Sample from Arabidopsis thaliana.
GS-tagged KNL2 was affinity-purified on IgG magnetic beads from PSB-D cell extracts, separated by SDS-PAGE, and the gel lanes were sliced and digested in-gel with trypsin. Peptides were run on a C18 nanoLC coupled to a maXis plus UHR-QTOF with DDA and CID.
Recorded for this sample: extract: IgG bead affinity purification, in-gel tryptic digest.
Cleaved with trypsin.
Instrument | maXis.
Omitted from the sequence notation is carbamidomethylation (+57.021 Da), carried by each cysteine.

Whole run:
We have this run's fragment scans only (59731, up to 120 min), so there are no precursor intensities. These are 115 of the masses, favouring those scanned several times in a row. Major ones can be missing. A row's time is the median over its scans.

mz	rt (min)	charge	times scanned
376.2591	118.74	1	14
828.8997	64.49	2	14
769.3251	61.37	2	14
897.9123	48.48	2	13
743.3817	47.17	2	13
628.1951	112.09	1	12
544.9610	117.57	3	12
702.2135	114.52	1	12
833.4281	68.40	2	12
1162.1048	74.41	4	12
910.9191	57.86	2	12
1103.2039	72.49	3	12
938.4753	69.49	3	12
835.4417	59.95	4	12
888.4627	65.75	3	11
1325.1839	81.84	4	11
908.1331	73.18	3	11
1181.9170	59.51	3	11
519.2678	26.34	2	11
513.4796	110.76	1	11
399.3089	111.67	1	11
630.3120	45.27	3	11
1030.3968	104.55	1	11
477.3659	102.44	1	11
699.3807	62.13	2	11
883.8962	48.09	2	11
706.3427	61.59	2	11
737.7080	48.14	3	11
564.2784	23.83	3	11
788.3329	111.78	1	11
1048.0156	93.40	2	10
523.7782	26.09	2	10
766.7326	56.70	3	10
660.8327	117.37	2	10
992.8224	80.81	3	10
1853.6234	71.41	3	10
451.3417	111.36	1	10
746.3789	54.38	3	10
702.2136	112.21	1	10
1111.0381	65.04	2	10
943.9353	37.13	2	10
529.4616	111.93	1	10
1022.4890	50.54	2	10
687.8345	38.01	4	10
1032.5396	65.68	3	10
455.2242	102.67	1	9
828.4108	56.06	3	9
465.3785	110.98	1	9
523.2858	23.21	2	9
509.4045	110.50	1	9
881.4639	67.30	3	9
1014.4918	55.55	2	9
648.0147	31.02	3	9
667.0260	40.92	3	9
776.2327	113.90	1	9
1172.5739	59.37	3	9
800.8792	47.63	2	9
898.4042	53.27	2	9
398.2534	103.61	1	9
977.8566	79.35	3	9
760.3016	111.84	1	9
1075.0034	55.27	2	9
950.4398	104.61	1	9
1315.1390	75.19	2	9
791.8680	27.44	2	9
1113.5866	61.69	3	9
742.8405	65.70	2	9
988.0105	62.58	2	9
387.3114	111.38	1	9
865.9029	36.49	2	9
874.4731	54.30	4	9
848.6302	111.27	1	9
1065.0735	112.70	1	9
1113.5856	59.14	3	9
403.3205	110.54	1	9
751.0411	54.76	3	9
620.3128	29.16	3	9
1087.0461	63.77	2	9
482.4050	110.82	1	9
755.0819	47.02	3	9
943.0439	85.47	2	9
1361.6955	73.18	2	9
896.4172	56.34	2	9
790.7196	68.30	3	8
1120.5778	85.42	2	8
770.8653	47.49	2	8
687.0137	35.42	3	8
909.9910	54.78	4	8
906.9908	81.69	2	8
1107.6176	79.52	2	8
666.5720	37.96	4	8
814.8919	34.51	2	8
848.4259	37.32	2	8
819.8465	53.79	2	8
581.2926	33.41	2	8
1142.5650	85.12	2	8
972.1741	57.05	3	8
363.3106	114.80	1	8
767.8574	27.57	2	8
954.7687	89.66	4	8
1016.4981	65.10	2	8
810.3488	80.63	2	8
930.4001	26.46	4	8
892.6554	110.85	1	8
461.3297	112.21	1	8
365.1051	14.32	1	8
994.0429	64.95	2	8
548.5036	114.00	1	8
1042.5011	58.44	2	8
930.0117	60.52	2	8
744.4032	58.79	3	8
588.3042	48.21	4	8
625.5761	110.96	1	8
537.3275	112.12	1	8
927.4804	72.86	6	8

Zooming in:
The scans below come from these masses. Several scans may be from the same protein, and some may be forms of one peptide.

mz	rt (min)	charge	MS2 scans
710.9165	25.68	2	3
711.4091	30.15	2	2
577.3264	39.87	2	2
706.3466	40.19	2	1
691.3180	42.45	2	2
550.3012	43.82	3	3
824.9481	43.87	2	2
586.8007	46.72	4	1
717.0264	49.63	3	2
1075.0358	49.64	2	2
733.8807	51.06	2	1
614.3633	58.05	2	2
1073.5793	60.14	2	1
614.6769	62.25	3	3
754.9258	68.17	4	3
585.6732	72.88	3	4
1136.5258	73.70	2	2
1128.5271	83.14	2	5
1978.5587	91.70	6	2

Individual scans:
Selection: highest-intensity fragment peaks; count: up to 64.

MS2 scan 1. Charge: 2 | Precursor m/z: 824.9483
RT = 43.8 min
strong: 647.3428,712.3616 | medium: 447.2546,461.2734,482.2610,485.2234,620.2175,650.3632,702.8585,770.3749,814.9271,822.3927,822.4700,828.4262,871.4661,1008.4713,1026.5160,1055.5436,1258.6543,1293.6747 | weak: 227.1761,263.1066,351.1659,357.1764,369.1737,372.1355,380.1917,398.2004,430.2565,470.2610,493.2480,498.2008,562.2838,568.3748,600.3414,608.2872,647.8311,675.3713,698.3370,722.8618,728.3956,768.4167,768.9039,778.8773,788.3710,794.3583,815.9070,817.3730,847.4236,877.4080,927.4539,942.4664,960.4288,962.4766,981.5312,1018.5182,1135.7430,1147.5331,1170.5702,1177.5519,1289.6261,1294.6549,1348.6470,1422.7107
Sequences that fit: {"LLEPGLVDHIDVSNK": "99%"}
Peak identities: y4 = 447.2546; y5 +D = 562.2838; y6 +I = 675.3713; y8 +DH = 927.4539; y9 +V = 1026.5160; y12 +PGL = 1293.6747; y12++ = 647.3428; y13 +E = 1422.7107; y14++ +L = 768.4167; b2 +LL = 227.1761; y7-NH3++ = 398.2004; y13-H2O++ = 702.8585; int. PGLVD = 482.2610

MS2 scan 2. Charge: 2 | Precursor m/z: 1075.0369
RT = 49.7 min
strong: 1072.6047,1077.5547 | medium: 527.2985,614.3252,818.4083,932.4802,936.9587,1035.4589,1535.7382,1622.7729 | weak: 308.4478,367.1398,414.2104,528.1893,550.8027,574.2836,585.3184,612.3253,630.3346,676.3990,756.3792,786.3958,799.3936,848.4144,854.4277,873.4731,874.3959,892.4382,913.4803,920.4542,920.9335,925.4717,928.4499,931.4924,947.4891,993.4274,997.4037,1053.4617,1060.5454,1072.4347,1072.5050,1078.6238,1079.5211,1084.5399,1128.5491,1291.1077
Sequences that fit: {"LYHISPSTCIDADFPATLK": "90%"}
Peak identities: y6 = 676.3990; y14 = 1535.7382; y15 +S = 1622.7729; y17++ +HI = 936.9587; b3 +LYH = 414.2104; b4 +I = 527.2985; b5 +S = 614.3252; y17-NH3++ = 928.4499

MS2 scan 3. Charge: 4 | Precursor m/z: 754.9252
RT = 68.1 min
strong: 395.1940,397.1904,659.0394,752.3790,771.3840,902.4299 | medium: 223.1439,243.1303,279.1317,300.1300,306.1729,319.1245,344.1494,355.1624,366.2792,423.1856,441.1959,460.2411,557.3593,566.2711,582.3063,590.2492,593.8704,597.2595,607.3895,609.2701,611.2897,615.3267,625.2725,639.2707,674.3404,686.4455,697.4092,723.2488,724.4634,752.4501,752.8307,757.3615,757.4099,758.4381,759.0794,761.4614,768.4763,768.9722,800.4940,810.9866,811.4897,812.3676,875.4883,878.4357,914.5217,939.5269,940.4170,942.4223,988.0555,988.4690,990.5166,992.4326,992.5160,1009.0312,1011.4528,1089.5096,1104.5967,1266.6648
Sequences that fit: {"SPLLTLVSSGSPEQSYAILSHLHLLVVR": "60%"}
Peak identities: y10++ = 593.8704; y14++ = 810.9866; y16++ +EQ = 939.5269; y17++ +P = 988.0555; y17+++ = 659.0394; b7 = 724.4634; b8 +S = 811.4897; b6-H2O = 607.3895

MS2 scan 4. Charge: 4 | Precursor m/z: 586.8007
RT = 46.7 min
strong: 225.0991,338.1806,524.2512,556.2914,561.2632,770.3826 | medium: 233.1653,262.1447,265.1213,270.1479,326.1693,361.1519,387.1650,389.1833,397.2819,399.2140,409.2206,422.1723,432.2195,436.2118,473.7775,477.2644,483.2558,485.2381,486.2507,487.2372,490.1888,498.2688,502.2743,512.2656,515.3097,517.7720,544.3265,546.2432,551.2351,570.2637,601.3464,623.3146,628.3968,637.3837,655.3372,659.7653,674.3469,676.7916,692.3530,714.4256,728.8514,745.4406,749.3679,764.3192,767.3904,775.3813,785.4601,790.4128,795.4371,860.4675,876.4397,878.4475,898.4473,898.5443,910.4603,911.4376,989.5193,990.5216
Sequences that fit: {"MTQEFKPPFHVNTLIEEAGR": "90%"}
Peak identities: y4 = 432.2195; y5 +E = 561.2632; y6 +I = 674.3469; y14++ = 790.4128; b3 +MTQ = 361.1519; b4 +E = 490.1888; b12++ = 728.8514; b13-H2O++ = 770.3826

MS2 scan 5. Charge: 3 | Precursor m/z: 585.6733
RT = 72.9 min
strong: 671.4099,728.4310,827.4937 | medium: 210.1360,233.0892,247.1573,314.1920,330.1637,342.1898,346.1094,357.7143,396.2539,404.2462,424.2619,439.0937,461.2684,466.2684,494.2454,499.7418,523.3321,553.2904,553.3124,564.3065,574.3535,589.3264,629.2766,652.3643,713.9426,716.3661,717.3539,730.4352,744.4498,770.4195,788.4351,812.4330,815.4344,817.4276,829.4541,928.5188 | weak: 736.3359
Sequences that fit: {"VPNLVEYLVGPLGSGLK": "99%"}
Peak identities: y4 = 404.2462; y5 +G = 461.2684; y6 +L = 574.3535; y7 +P = 671.4099; y8 +G = 728.4310; y9 +V = 827.4937; b4 = 424.2619; b5 +V = 523.3321; b6 +E = 652.3643; b7 +Y = 815.4344; b8 +L = 928.5188; int. PNLVEY = 716.3661

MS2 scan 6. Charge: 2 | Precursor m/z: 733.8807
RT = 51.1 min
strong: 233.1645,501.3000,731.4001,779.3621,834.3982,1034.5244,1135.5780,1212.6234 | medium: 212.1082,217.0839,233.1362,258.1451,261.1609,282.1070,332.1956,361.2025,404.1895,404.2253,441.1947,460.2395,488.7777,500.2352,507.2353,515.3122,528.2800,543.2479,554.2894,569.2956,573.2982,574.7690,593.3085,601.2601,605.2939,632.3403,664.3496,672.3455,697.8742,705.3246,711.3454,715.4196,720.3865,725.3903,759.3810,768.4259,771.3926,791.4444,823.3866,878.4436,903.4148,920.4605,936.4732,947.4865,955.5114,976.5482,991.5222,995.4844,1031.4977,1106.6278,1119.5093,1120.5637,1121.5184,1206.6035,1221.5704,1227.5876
Sequences that fit: {"FLATSIDSMPGLSK": "99%"}
Peak identities: y5 = 501.3000; y6 +M = 632.3403; y8 +DS = 834.3982; y9 +I = 947.4865; y10 +S = 1034.5244; y11 +T = 1135.5780; y12 +A = 1206.6035; b2 +FL = 261.1609; b3 +A = 332.1956; a2 = 233.1645; int. GLS = 258.1451

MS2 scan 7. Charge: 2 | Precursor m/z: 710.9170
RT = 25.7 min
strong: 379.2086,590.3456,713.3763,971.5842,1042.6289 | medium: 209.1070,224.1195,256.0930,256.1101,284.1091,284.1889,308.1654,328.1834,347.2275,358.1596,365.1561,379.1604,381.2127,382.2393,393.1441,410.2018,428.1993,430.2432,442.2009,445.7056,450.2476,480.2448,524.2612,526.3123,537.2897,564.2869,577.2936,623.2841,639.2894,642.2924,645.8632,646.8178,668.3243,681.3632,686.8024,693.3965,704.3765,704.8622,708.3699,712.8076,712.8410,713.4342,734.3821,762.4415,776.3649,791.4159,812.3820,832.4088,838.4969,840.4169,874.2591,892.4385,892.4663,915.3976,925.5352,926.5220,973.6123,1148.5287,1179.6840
Sequences that fit: {"LQHANGAVVLATVK": "90%"}
Peak identities: y3 +TVK = 347.2275; y10 = 971.5842; y11 +A = 1042.6289; y12 +H = 1179.6840; y12++ = 590.3456; b3 +LQH = 379.2086; b4 +A = 450.2476; b5 +N = 564.2869; b8 +GAV = 791.4159; y13-NH3++ = 645.8632

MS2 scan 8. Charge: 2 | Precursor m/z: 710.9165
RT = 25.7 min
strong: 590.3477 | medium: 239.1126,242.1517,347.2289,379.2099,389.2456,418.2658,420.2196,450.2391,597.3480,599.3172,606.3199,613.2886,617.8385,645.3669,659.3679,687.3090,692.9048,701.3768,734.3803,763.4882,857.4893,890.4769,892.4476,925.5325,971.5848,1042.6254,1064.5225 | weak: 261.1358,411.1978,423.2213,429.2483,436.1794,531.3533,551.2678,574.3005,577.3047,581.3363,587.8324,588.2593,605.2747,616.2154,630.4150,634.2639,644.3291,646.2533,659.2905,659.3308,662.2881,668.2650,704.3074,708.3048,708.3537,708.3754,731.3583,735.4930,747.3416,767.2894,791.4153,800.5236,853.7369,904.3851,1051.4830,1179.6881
The same precursor as scan 7 and at about the same time. Recurring here: that scan's b3, b4, b8, y3, y10, y11, y12 and y12++.
Sequences that fit: {"LQHANGAVVLATVK": "99%"}
Peak identities: y3 +TVK = 347.2289; y4 +A = 418.2658; y5 +L = 531.3533; y6 +V = 630.4150; y8 +AV = 800.5236; y10 +NG = 971.5848; y11 +A = 1042.6254; y12 +H = 1179.6881; y12++ = 590.3477; b2 +LQ = 242.1517; b3 +H = 379.2099; b4 +A = 450.2391; b8 = 791.4153; b9 +V = 890.4769; y12-H2O++ = 581.3363; y13-H2O++ = 645.3669

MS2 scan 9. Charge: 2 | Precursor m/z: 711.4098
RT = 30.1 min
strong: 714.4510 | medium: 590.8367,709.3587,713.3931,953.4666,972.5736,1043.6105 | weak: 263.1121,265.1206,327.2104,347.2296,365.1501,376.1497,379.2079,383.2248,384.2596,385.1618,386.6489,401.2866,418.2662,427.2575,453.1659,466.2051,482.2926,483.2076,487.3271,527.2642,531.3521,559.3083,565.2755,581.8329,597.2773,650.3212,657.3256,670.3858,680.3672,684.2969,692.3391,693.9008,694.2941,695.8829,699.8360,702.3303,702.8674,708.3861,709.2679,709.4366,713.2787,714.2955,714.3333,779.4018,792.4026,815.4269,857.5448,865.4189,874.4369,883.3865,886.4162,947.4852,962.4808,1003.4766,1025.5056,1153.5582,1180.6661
Compared with scan 7, this peptide measures about 0.99 Da heavier. Shared peaks include that scan's b3 and y3. Shifted by that mass: scan 7's b5 to 565.2755, b8 to 792.4026, y10 to 972.5736, y11 to 1043.6105, y12 to 1180.6661.
Sequences that fit: {"LQHAN(+0.98)GAVVLATVK": "99%"}
Peak identities: y3 +TVK = 347.2296; y4 +A = 418.2662; y5 +L = 531.3521; y9 = 857.5448; y10 +N(+0.98) = 972.5736; y11 +A = 1043.6105; y12 +H = 1180.6661; y12++ = 590.8367; b3 +LQH = 379.2079; b5 +AN(+0.98) = 565.2755; b8 +GAV = 792.4026; y12-H2O++ = 581.8329; b9-NH3 = 874.4369

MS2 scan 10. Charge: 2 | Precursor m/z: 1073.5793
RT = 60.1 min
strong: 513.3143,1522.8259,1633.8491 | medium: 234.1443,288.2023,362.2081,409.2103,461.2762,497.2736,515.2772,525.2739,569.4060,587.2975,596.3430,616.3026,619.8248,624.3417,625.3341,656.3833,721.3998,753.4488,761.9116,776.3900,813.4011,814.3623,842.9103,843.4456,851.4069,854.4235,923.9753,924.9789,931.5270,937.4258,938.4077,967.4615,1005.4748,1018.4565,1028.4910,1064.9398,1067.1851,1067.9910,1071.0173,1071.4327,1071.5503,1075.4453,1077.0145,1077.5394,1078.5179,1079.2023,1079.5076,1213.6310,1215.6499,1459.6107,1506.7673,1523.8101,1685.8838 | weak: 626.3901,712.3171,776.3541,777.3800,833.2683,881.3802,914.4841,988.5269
Sequences that fit: {"VYVVYPVIDQSEQLPQLR": "90%"}
Peak identities: y2 +LR = 288.2023; y4 +PQ = 513.3143; y10 = 1213.6310; y13 +PVI = 1522.8259; y13++ = 761.9116; y14 +Y = 1685.8838; y14++ = 843.4456; b3 +VYV = 362.2081; b4 +V = 461.2762; b5 +Y = 624.3417; b6 +P = 721.3998; b14 = 1633.8491; a5 = 596.3430; int. YVVY = 525.2739

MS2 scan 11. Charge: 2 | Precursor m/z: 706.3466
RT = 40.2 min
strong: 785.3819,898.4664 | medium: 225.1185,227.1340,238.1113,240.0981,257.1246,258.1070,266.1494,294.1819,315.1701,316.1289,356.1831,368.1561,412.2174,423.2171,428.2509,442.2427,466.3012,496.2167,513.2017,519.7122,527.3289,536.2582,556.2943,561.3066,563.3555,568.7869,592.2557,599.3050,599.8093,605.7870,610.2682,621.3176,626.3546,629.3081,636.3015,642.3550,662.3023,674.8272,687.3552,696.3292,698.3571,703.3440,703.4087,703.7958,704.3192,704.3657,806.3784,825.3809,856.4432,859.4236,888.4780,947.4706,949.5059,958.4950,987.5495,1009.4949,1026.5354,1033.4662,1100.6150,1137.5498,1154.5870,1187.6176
Sequences that fit: {"EQQQISFQEFK": "99%"}
Peak identities: y2 +FK = 294.1819; y3 +E = 423.2171; y5 +FQ = 698.3571; y6 +S = 785.3819; y7 +I = 898.4664; y8 +Q = 1026.5354; y9 +Q = 1154.5870; b2 +EQ = 258.1070; y8-NH3 = 1009.4949; y9-NH3 = 1137.5498; y9-H2O++ = 568.7869; b2-H2O = 240.0981; b3-H2O = 368.1561; b4-H2O = 496.2167; b6-H2O = 696.3292

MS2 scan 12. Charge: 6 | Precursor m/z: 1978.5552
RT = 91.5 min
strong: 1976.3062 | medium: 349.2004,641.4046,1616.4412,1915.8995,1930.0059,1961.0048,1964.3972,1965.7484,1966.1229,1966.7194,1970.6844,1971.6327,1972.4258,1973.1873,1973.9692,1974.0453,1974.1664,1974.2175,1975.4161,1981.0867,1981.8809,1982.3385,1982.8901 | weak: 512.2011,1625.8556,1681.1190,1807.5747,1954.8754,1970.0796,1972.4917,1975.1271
Sequences that fit: no reliable match

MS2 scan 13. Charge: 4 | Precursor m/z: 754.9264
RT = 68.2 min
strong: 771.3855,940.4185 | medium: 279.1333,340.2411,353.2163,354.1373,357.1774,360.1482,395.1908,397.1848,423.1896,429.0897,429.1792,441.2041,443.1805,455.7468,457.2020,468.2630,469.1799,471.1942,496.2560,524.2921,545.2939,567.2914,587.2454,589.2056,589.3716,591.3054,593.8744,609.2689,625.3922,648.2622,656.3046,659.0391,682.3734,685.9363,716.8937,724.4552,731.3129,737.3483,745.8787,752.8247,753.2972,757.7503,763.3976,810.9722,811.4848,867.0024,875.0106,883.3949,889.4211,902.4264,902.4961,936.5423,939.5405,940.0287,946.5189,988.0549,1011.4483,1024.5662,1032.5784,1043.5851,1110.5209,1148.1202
Sequences that fit: {"SPLLTLVSSGSPEQSYAILSHLHLLVVR": "90%"}
Peak identities: y10++ = 593.8744; y12++ +AI = 685.9363; y14++ +SY = 810.9722; y15++ +Q = 875.0106; y16++ +E = 939.5405; y17++ +P = 988.0549; y17+++ = 659.0391; b6 = 625.3922; b7 +V = 724.4552; b8 +S = 811.4848; b11-H2O = 1024.5662

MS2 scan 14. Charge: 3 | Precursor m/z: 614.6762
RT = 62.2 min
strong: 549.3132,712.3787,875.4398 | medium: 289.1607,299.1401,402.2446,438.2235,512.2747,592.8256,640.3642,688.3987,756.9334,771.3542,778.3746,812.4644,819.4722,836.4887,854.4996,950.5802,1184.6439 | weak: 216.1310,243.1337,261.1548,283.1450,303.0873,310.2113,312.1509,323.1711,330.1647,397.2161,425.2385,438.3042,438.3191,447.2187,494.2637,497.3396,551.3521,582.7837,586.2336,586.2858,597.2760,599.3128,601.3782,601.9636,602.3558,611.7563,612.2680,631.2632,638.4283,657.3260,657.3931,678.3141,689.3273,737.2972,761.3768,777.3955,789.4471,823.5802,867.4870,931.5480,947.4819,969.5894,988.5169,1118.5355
Sequences that fit: {"ESLLSKPVIYYFLNR": "99%"}
Peak identities: y2 +NR = 289.1607; y3 +L = 402.2446; y4 +F = 549.3132; y5 +Y = 712.3787; y6 +Y = 875.4398; y6++ = 438.2235; y7 +I = 988.5169; y9 +PV = 1184.6439; y9++ = 592.8256; y12++ +LSK = 756.9334; b3 +ESL = 330.1647; b8 = 854.4996; b3-H2O = 312.1509; b4-H2O = 425.2385; b5-H2O = 512.2747; b6-H2O = 640.3642; b8-H2O = 836.4887; int. PVI = 310.2113; int. KPVI = 438.3042

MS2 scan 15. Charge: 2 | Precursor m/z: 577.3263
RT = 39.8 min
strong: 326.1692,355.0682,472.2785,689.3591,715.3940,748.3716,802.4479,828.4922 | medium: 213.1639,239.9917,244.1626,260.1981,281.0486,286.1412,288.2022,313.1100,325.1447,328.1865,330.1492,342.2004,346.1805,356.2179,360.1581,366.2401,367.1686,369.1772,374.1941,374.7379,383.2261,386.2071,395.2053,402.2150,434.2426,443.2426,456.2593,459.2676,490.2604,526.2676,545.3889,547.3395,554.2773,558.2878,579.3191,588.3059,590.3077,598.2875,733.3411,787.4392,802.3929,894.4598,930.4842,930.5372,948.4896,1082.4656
Sequences that fit: {"(-17.03)-QITIDKPDIK": "99%"}
Peak identities: y2 +IK = 260.1981; y4 +PD = 472.2785; y6 +DK = 715.3940; y7 +I = 828.4922; b3 +(-17.03)-QIT = 326.1692; b5 +ID = 554.2773; b8 +KPD = 894.4598; y8-H2O++ = 456.2593

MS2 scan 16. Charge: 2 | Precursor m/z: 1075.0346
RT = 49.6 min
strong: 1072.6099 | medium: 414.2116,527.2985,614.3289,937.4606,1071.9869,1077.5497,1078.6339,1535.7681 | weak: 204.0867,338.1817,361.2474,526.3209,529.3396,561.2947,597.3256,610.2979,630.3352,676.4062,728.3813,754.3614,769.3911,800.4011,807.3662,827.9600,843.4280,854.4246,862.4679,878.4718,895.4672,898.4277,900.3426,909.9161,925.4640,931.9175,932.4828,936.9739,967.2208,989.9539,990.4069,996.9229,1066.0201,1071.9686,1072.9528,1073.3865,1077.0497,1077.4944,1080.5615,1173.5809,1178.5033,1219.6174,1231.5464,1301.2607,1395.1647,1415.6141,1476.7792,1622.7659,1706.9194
Same precursor as scan 2 and at about the same time. Recurring here: that scan's b3, b4, b5, y6, y14, y15 and y17++.
Sequences that fit: {"LYHISPSTCIDADFPATLK": "90%"}
Peak identities: y3 +TLK = 361.2474; y5 +PA = 529.3396; y6 +F = 676.4062; y8 +AD = 862.4679; y14 = 1535.7681; y15 +S = 1622.7659; y17++ +HI = 936.9739; b3 +LYH = 414.2116; b4 +I = 527.2985; b5 +S = 614.3289; p-H2O++ = 1066.0201

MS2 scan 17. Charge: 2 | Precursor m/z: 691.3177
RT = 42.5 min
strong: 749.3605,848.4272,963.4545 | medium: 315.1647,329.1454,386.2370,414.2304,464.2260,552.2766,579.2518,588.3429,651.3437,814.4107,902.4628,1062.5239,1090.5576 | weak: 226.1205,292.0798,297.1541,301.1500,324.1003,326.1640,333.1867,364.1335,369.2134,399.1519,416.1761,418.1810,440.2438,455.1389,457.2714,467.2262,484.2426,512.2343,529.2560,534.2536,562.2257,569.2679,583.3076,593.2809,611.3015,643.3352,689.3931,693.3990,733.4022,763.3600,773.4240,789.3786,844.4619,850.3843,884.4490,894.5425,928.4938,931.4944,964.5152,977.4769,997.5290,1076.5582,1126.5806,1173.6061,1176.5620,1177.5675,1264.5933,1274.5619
Sequences that fit: {"MCYLYVGNYAK": "90%"}
Peak identities: y5 = 552.2766; y6 +V = 651.3437; y7 +Y = 814.4107; y9 +YL = 1090.5576; b2 +MC = 292.0798; b3 +Y = 455.1389

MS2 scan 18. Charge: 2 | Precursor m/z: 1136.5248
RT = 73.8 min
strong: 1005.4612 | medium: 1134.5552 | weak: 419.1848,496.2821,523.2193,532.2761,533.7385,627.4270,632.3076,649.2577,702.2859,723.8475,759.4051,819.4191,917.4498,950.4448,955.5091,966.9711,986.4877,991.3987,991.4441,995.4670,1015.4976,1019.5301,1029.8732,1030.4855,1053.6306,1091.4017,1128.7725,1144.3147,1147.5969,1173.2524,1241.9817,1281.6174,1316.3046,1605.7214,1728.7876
Sequences that fit: {"YVPSDSNDIFDIM(+15.99)NLLEDR": "90%"}
Peak identities: y3 +EDR = 419.1848; y4 +L = 532.2761; y6 +NL = 759.4051; y8 +IM(+15.99) = 1019.5301; y9 +D = 1134.5552; y10 +F = 1281.6174; y17++ = 1005.4612; b9 = 991.4441; y10-H2O++ = 632.3076

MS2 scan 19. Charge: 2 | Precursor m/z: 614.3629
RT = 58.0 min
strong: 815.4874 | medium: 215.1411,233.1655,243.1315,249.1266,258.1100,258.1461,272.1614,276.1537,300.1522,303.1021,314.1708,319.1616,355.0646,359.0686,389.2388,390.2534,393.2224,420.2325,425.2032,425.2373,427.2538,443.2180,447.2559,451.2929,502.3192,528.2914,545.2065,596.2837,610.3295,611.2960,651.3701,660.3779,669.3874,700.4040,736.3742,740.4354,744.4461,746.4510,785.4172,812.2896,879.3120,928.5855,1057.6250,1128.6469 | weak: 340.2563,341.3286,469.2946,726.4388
Sequences that fit: {"VAEIAELLLEK": "99%"}
Peak identities: y2 +EK = 276.1537; y3 +L = 389.2388; y4 +L = 502.3192; y6 +EL = 744.4461; y7 +A = 815.4874; y8 +I = 928.5855; y9 +E = 1057.6250; y10 +A = 1128.6469; b3 +VAE = 300.1522; y2-H2O = 258.1461; y6-H2O = 726.4388; a3 = 272.1614; int. AEI = 314.1708; int. LLL = 340.2563; int. IAEL = 427.2538

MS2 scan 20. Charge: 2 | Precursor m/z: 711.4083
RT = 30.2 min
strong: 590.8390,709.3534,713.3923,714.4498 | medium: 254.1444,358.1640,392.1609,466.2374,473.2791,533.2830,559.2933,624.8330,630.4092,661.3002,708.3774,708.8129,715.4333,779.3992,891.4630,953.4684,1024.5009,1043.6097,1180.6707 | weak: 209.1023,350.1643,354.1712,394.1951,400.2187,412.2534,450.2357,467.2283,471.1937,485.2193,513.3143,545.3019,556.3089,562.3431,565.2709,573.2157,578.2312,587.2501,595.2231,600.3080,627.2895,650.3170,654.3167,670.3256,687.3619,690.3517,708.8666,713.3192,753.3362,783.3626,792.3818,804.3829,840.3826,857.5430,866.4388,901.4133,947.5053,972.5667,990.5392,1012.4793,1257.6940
The same precursor as scan 9 and at about the same time. Recurring here: that scan's b5, y9, y10, y11, y12 and y12++.
Sequences that fit: {"LQHAN(+0.98)GAVVLATVK": "90%"}
Peak identities: y6 = 630.4092; y9 +GAV = 857.5430; y10 +N(+0.98) = 972.5667; y11 +A = 1043.6097; y12 +H = 1180.6707; y12++ = 590.8390; b5 = 565.2709; b9 = 891.4630; b13-H2O = 1257.6940

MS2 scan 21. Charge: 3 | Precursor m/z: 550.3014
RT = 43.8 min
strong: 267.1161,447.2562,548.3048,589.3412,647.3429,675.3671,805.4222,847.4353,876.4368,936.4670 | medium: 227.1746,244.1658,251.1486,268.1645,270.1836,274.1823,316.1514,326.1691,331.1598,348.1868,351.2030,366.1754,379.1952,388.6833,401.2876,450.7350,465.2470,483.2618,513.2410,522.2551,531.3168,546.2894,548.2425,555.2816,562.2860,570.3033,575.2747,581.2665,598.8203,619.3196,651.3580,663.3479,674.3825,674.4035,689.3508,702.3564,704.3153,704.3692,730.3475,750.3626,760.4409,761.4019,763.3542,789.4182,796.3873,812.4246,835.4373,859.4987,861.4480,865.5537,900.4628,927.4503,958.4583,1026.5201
The same neutral mass as scan 1, at another charge and at about the same time. The peaks in common include scan 1's b2, y4, y5, y6, y8, y9 and y12++.
Sequences that fit: {"LLEPGLVDHIDVSNK": "99%"}
Peak identities: y3 +SNK = 348.1868; y4 +V = 447.2562; y5 +D = 562.2860; y6 +I = 675.3671; y7 +H = 812.4246; y8 +D = 927.4503; y9 +V = 1026.5201; y10++ +L = 570.3033; y11++ +G = 598.8203; y12++ +P = 647.3429; b2 +LL = 227.1746; b12++ = 651.3580; y3-NH3 = 331.1598; int. PGL = 268.1645; int. DHI = 366.1754; int. LVDH = 465.2470; int. PGLVDH = 619.3196

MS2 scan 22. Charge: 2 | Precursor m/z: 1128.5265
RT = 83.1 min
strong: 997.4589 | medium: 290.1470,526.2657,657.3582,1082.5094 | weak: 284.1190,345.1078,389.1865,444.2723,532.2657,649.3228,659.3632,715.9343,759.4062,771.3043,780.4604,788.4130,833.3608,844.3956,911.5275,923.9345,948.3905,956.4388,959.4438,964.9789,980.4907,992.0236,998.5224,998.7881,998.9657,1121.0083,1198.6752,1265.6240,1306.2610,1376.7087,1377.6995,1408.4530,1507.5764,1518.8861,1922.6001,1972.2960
Compared with scan 18, the neutral mass is about 16.00 Da lighter. The peaks in common include scan 18's y4 and y6. Moved by the same mass, divided by the ion's charge: scan 18's y10 to 1265.6240, y17++ to 997.4589.
Sequences that fit: {"YVPSDSNDIFDIMNLLEDR": "90%"}
Peak identities: y2 +DR = 290.1470; y4 +LE = 532.2657; y6 +NL = 759.4062; y10 = 1265.6240; y17++ = 997.4589

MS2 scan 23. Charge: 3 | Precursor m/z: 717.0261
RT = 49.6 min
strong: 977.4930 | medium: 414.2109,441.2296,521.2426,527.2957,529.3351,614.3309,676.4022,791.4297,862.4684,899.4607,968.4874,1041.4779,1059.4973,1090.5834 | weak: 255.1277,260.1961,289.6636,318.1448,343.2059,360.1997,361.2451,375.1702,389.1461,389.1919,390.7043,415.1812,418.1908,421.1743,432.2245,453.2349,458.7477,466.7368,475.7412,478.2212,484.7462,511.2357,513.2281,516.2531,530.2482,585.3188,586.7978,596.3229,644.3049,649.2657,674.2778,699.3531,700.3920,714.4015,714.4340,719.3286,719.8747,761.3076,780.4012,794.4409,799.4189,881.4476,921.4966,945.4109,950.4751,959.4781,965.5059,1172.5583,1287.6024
The same neutral mass as scan 16, at another charge and at about the same time. Recurring here: scan 16's b3, b4, b5, y3, y5, y6 and y8.
Sequences that fit: {"LYHISPSTCIDADFPATLK": "99%"}
Peak identities: y2 +LK = 260.1961; y3 +T = 361.2451; y5 +PA = 529.3351; y6 +F = 676.4022; y7 +D = 791.4297; y8 +A = 862.4684; y9 +D = 977.4930; y10 +I = 1090.5834; b3 +LYH = 414.2109; b4 +I = 527.2957; b5 +S = 614.3309; b8 +PST = 899.4607; b9 +C = 1059.4973; b9++ = 530.2482; b10 +I = 1172.5583; b10++ = 586.7978; b11 +D = 1287.6024; b11++ = 644.3049; y9-H2O = 959.4781; b5-H2O = 596.3229; b7-H2O = 780.4012; b7-H2O++ = 390.7043; b8-H2O = 881.4476; b8-H2O++ = 441.2296; b9-H2O = 1041.4779; b9-H2O++ = 521.2426; int. TCI = 375.1702; int. CID = 389.1461; int. IDAD = 415.1812; int. PSTCID = 674.2778

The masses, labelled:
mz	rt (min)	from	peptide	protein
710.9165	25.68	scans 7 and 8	LQHANGAVVLATVK	BETAA-AD
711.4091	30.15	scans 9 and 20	LQHAN(+0.98)GAVVLATVK	BETAA-AD
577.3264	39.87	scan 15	(-17.03)-QITIDKPDIK	FTSH3 (or a close relative)
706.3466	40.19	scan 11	EQQQISFQEFK	FTSH3 (or a close relative)
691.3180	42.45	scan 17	MCYLYVGNYAK	BETAA-AD
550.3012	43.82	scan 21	LLEPGLVDHIDVSNK	FTSH3
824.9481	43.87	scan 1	LLEPGLVDHIDVSNK	FTSH3
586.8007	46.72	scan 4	MTQEFKPPFHVNTLIEEAGR	AP4M
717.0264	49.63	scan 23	LYHISPSTCIDADFPATLK	BETAA-AD
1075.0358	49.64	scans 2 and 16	LYHISPSTCIDADFPATLK	BETAA-AD
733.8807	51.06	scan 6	FLATSIDSMPGLSK	RECG1
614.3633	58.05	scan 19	VAEIAELLLEK	FTSH3
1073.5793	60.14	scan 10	VYVVYPVIDQSEQLPQLR	RECG1
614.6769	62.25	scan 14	ESLLSKPVIYYFLNR	BETAA-AD
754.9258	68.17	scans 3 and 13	SPLLTLVSSGSPEQSYAILSHLHLLVVR	BETAA-AD
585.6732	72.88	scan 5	VPNLVEYLVGPLGSGLK	BETAA-AD
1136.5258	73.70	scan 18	YVPSDSNDIFDIM(+15.99)NLLEDR	BETAA-AD
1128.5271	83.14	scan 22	YVPSDSNDIFDIMNLLEDR	BETAA-AD
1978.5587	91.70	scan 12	not assigned	-

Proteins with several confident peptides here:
- Scans 1, 11, 15, 19 and 21: 4 peptides of ATP-dependent zinc metalloprotease FTSH 3, mitochondrial (FTSH3, Q84WU8). These scans cover residues 155-165, 168-182, 486-495 and 735-745 of its 809 residues. 2 of the peptides could also come from a close relative.
- Scans 2, 5, 7, 8, 9, 13, 14, 16, 17, 18, 20, 22 and 23: 7 peptides of Beta-adaptin-like protein A (BETAA-AD, Q9LDK9). These scans cover residues 82-92, 129-145, 162-180, 218-232, 251-283 and 305-332 of its 841 residues. Scan 3 may belong here too.
- Scans 6 and 10: 2 peptides of ATP-dependent DNA helicase homolog RECG1, chloroplastic/mitochondrial (RECG1, F4INA9). These scans cover residues 216-229 and 764-781 of its 973 residues.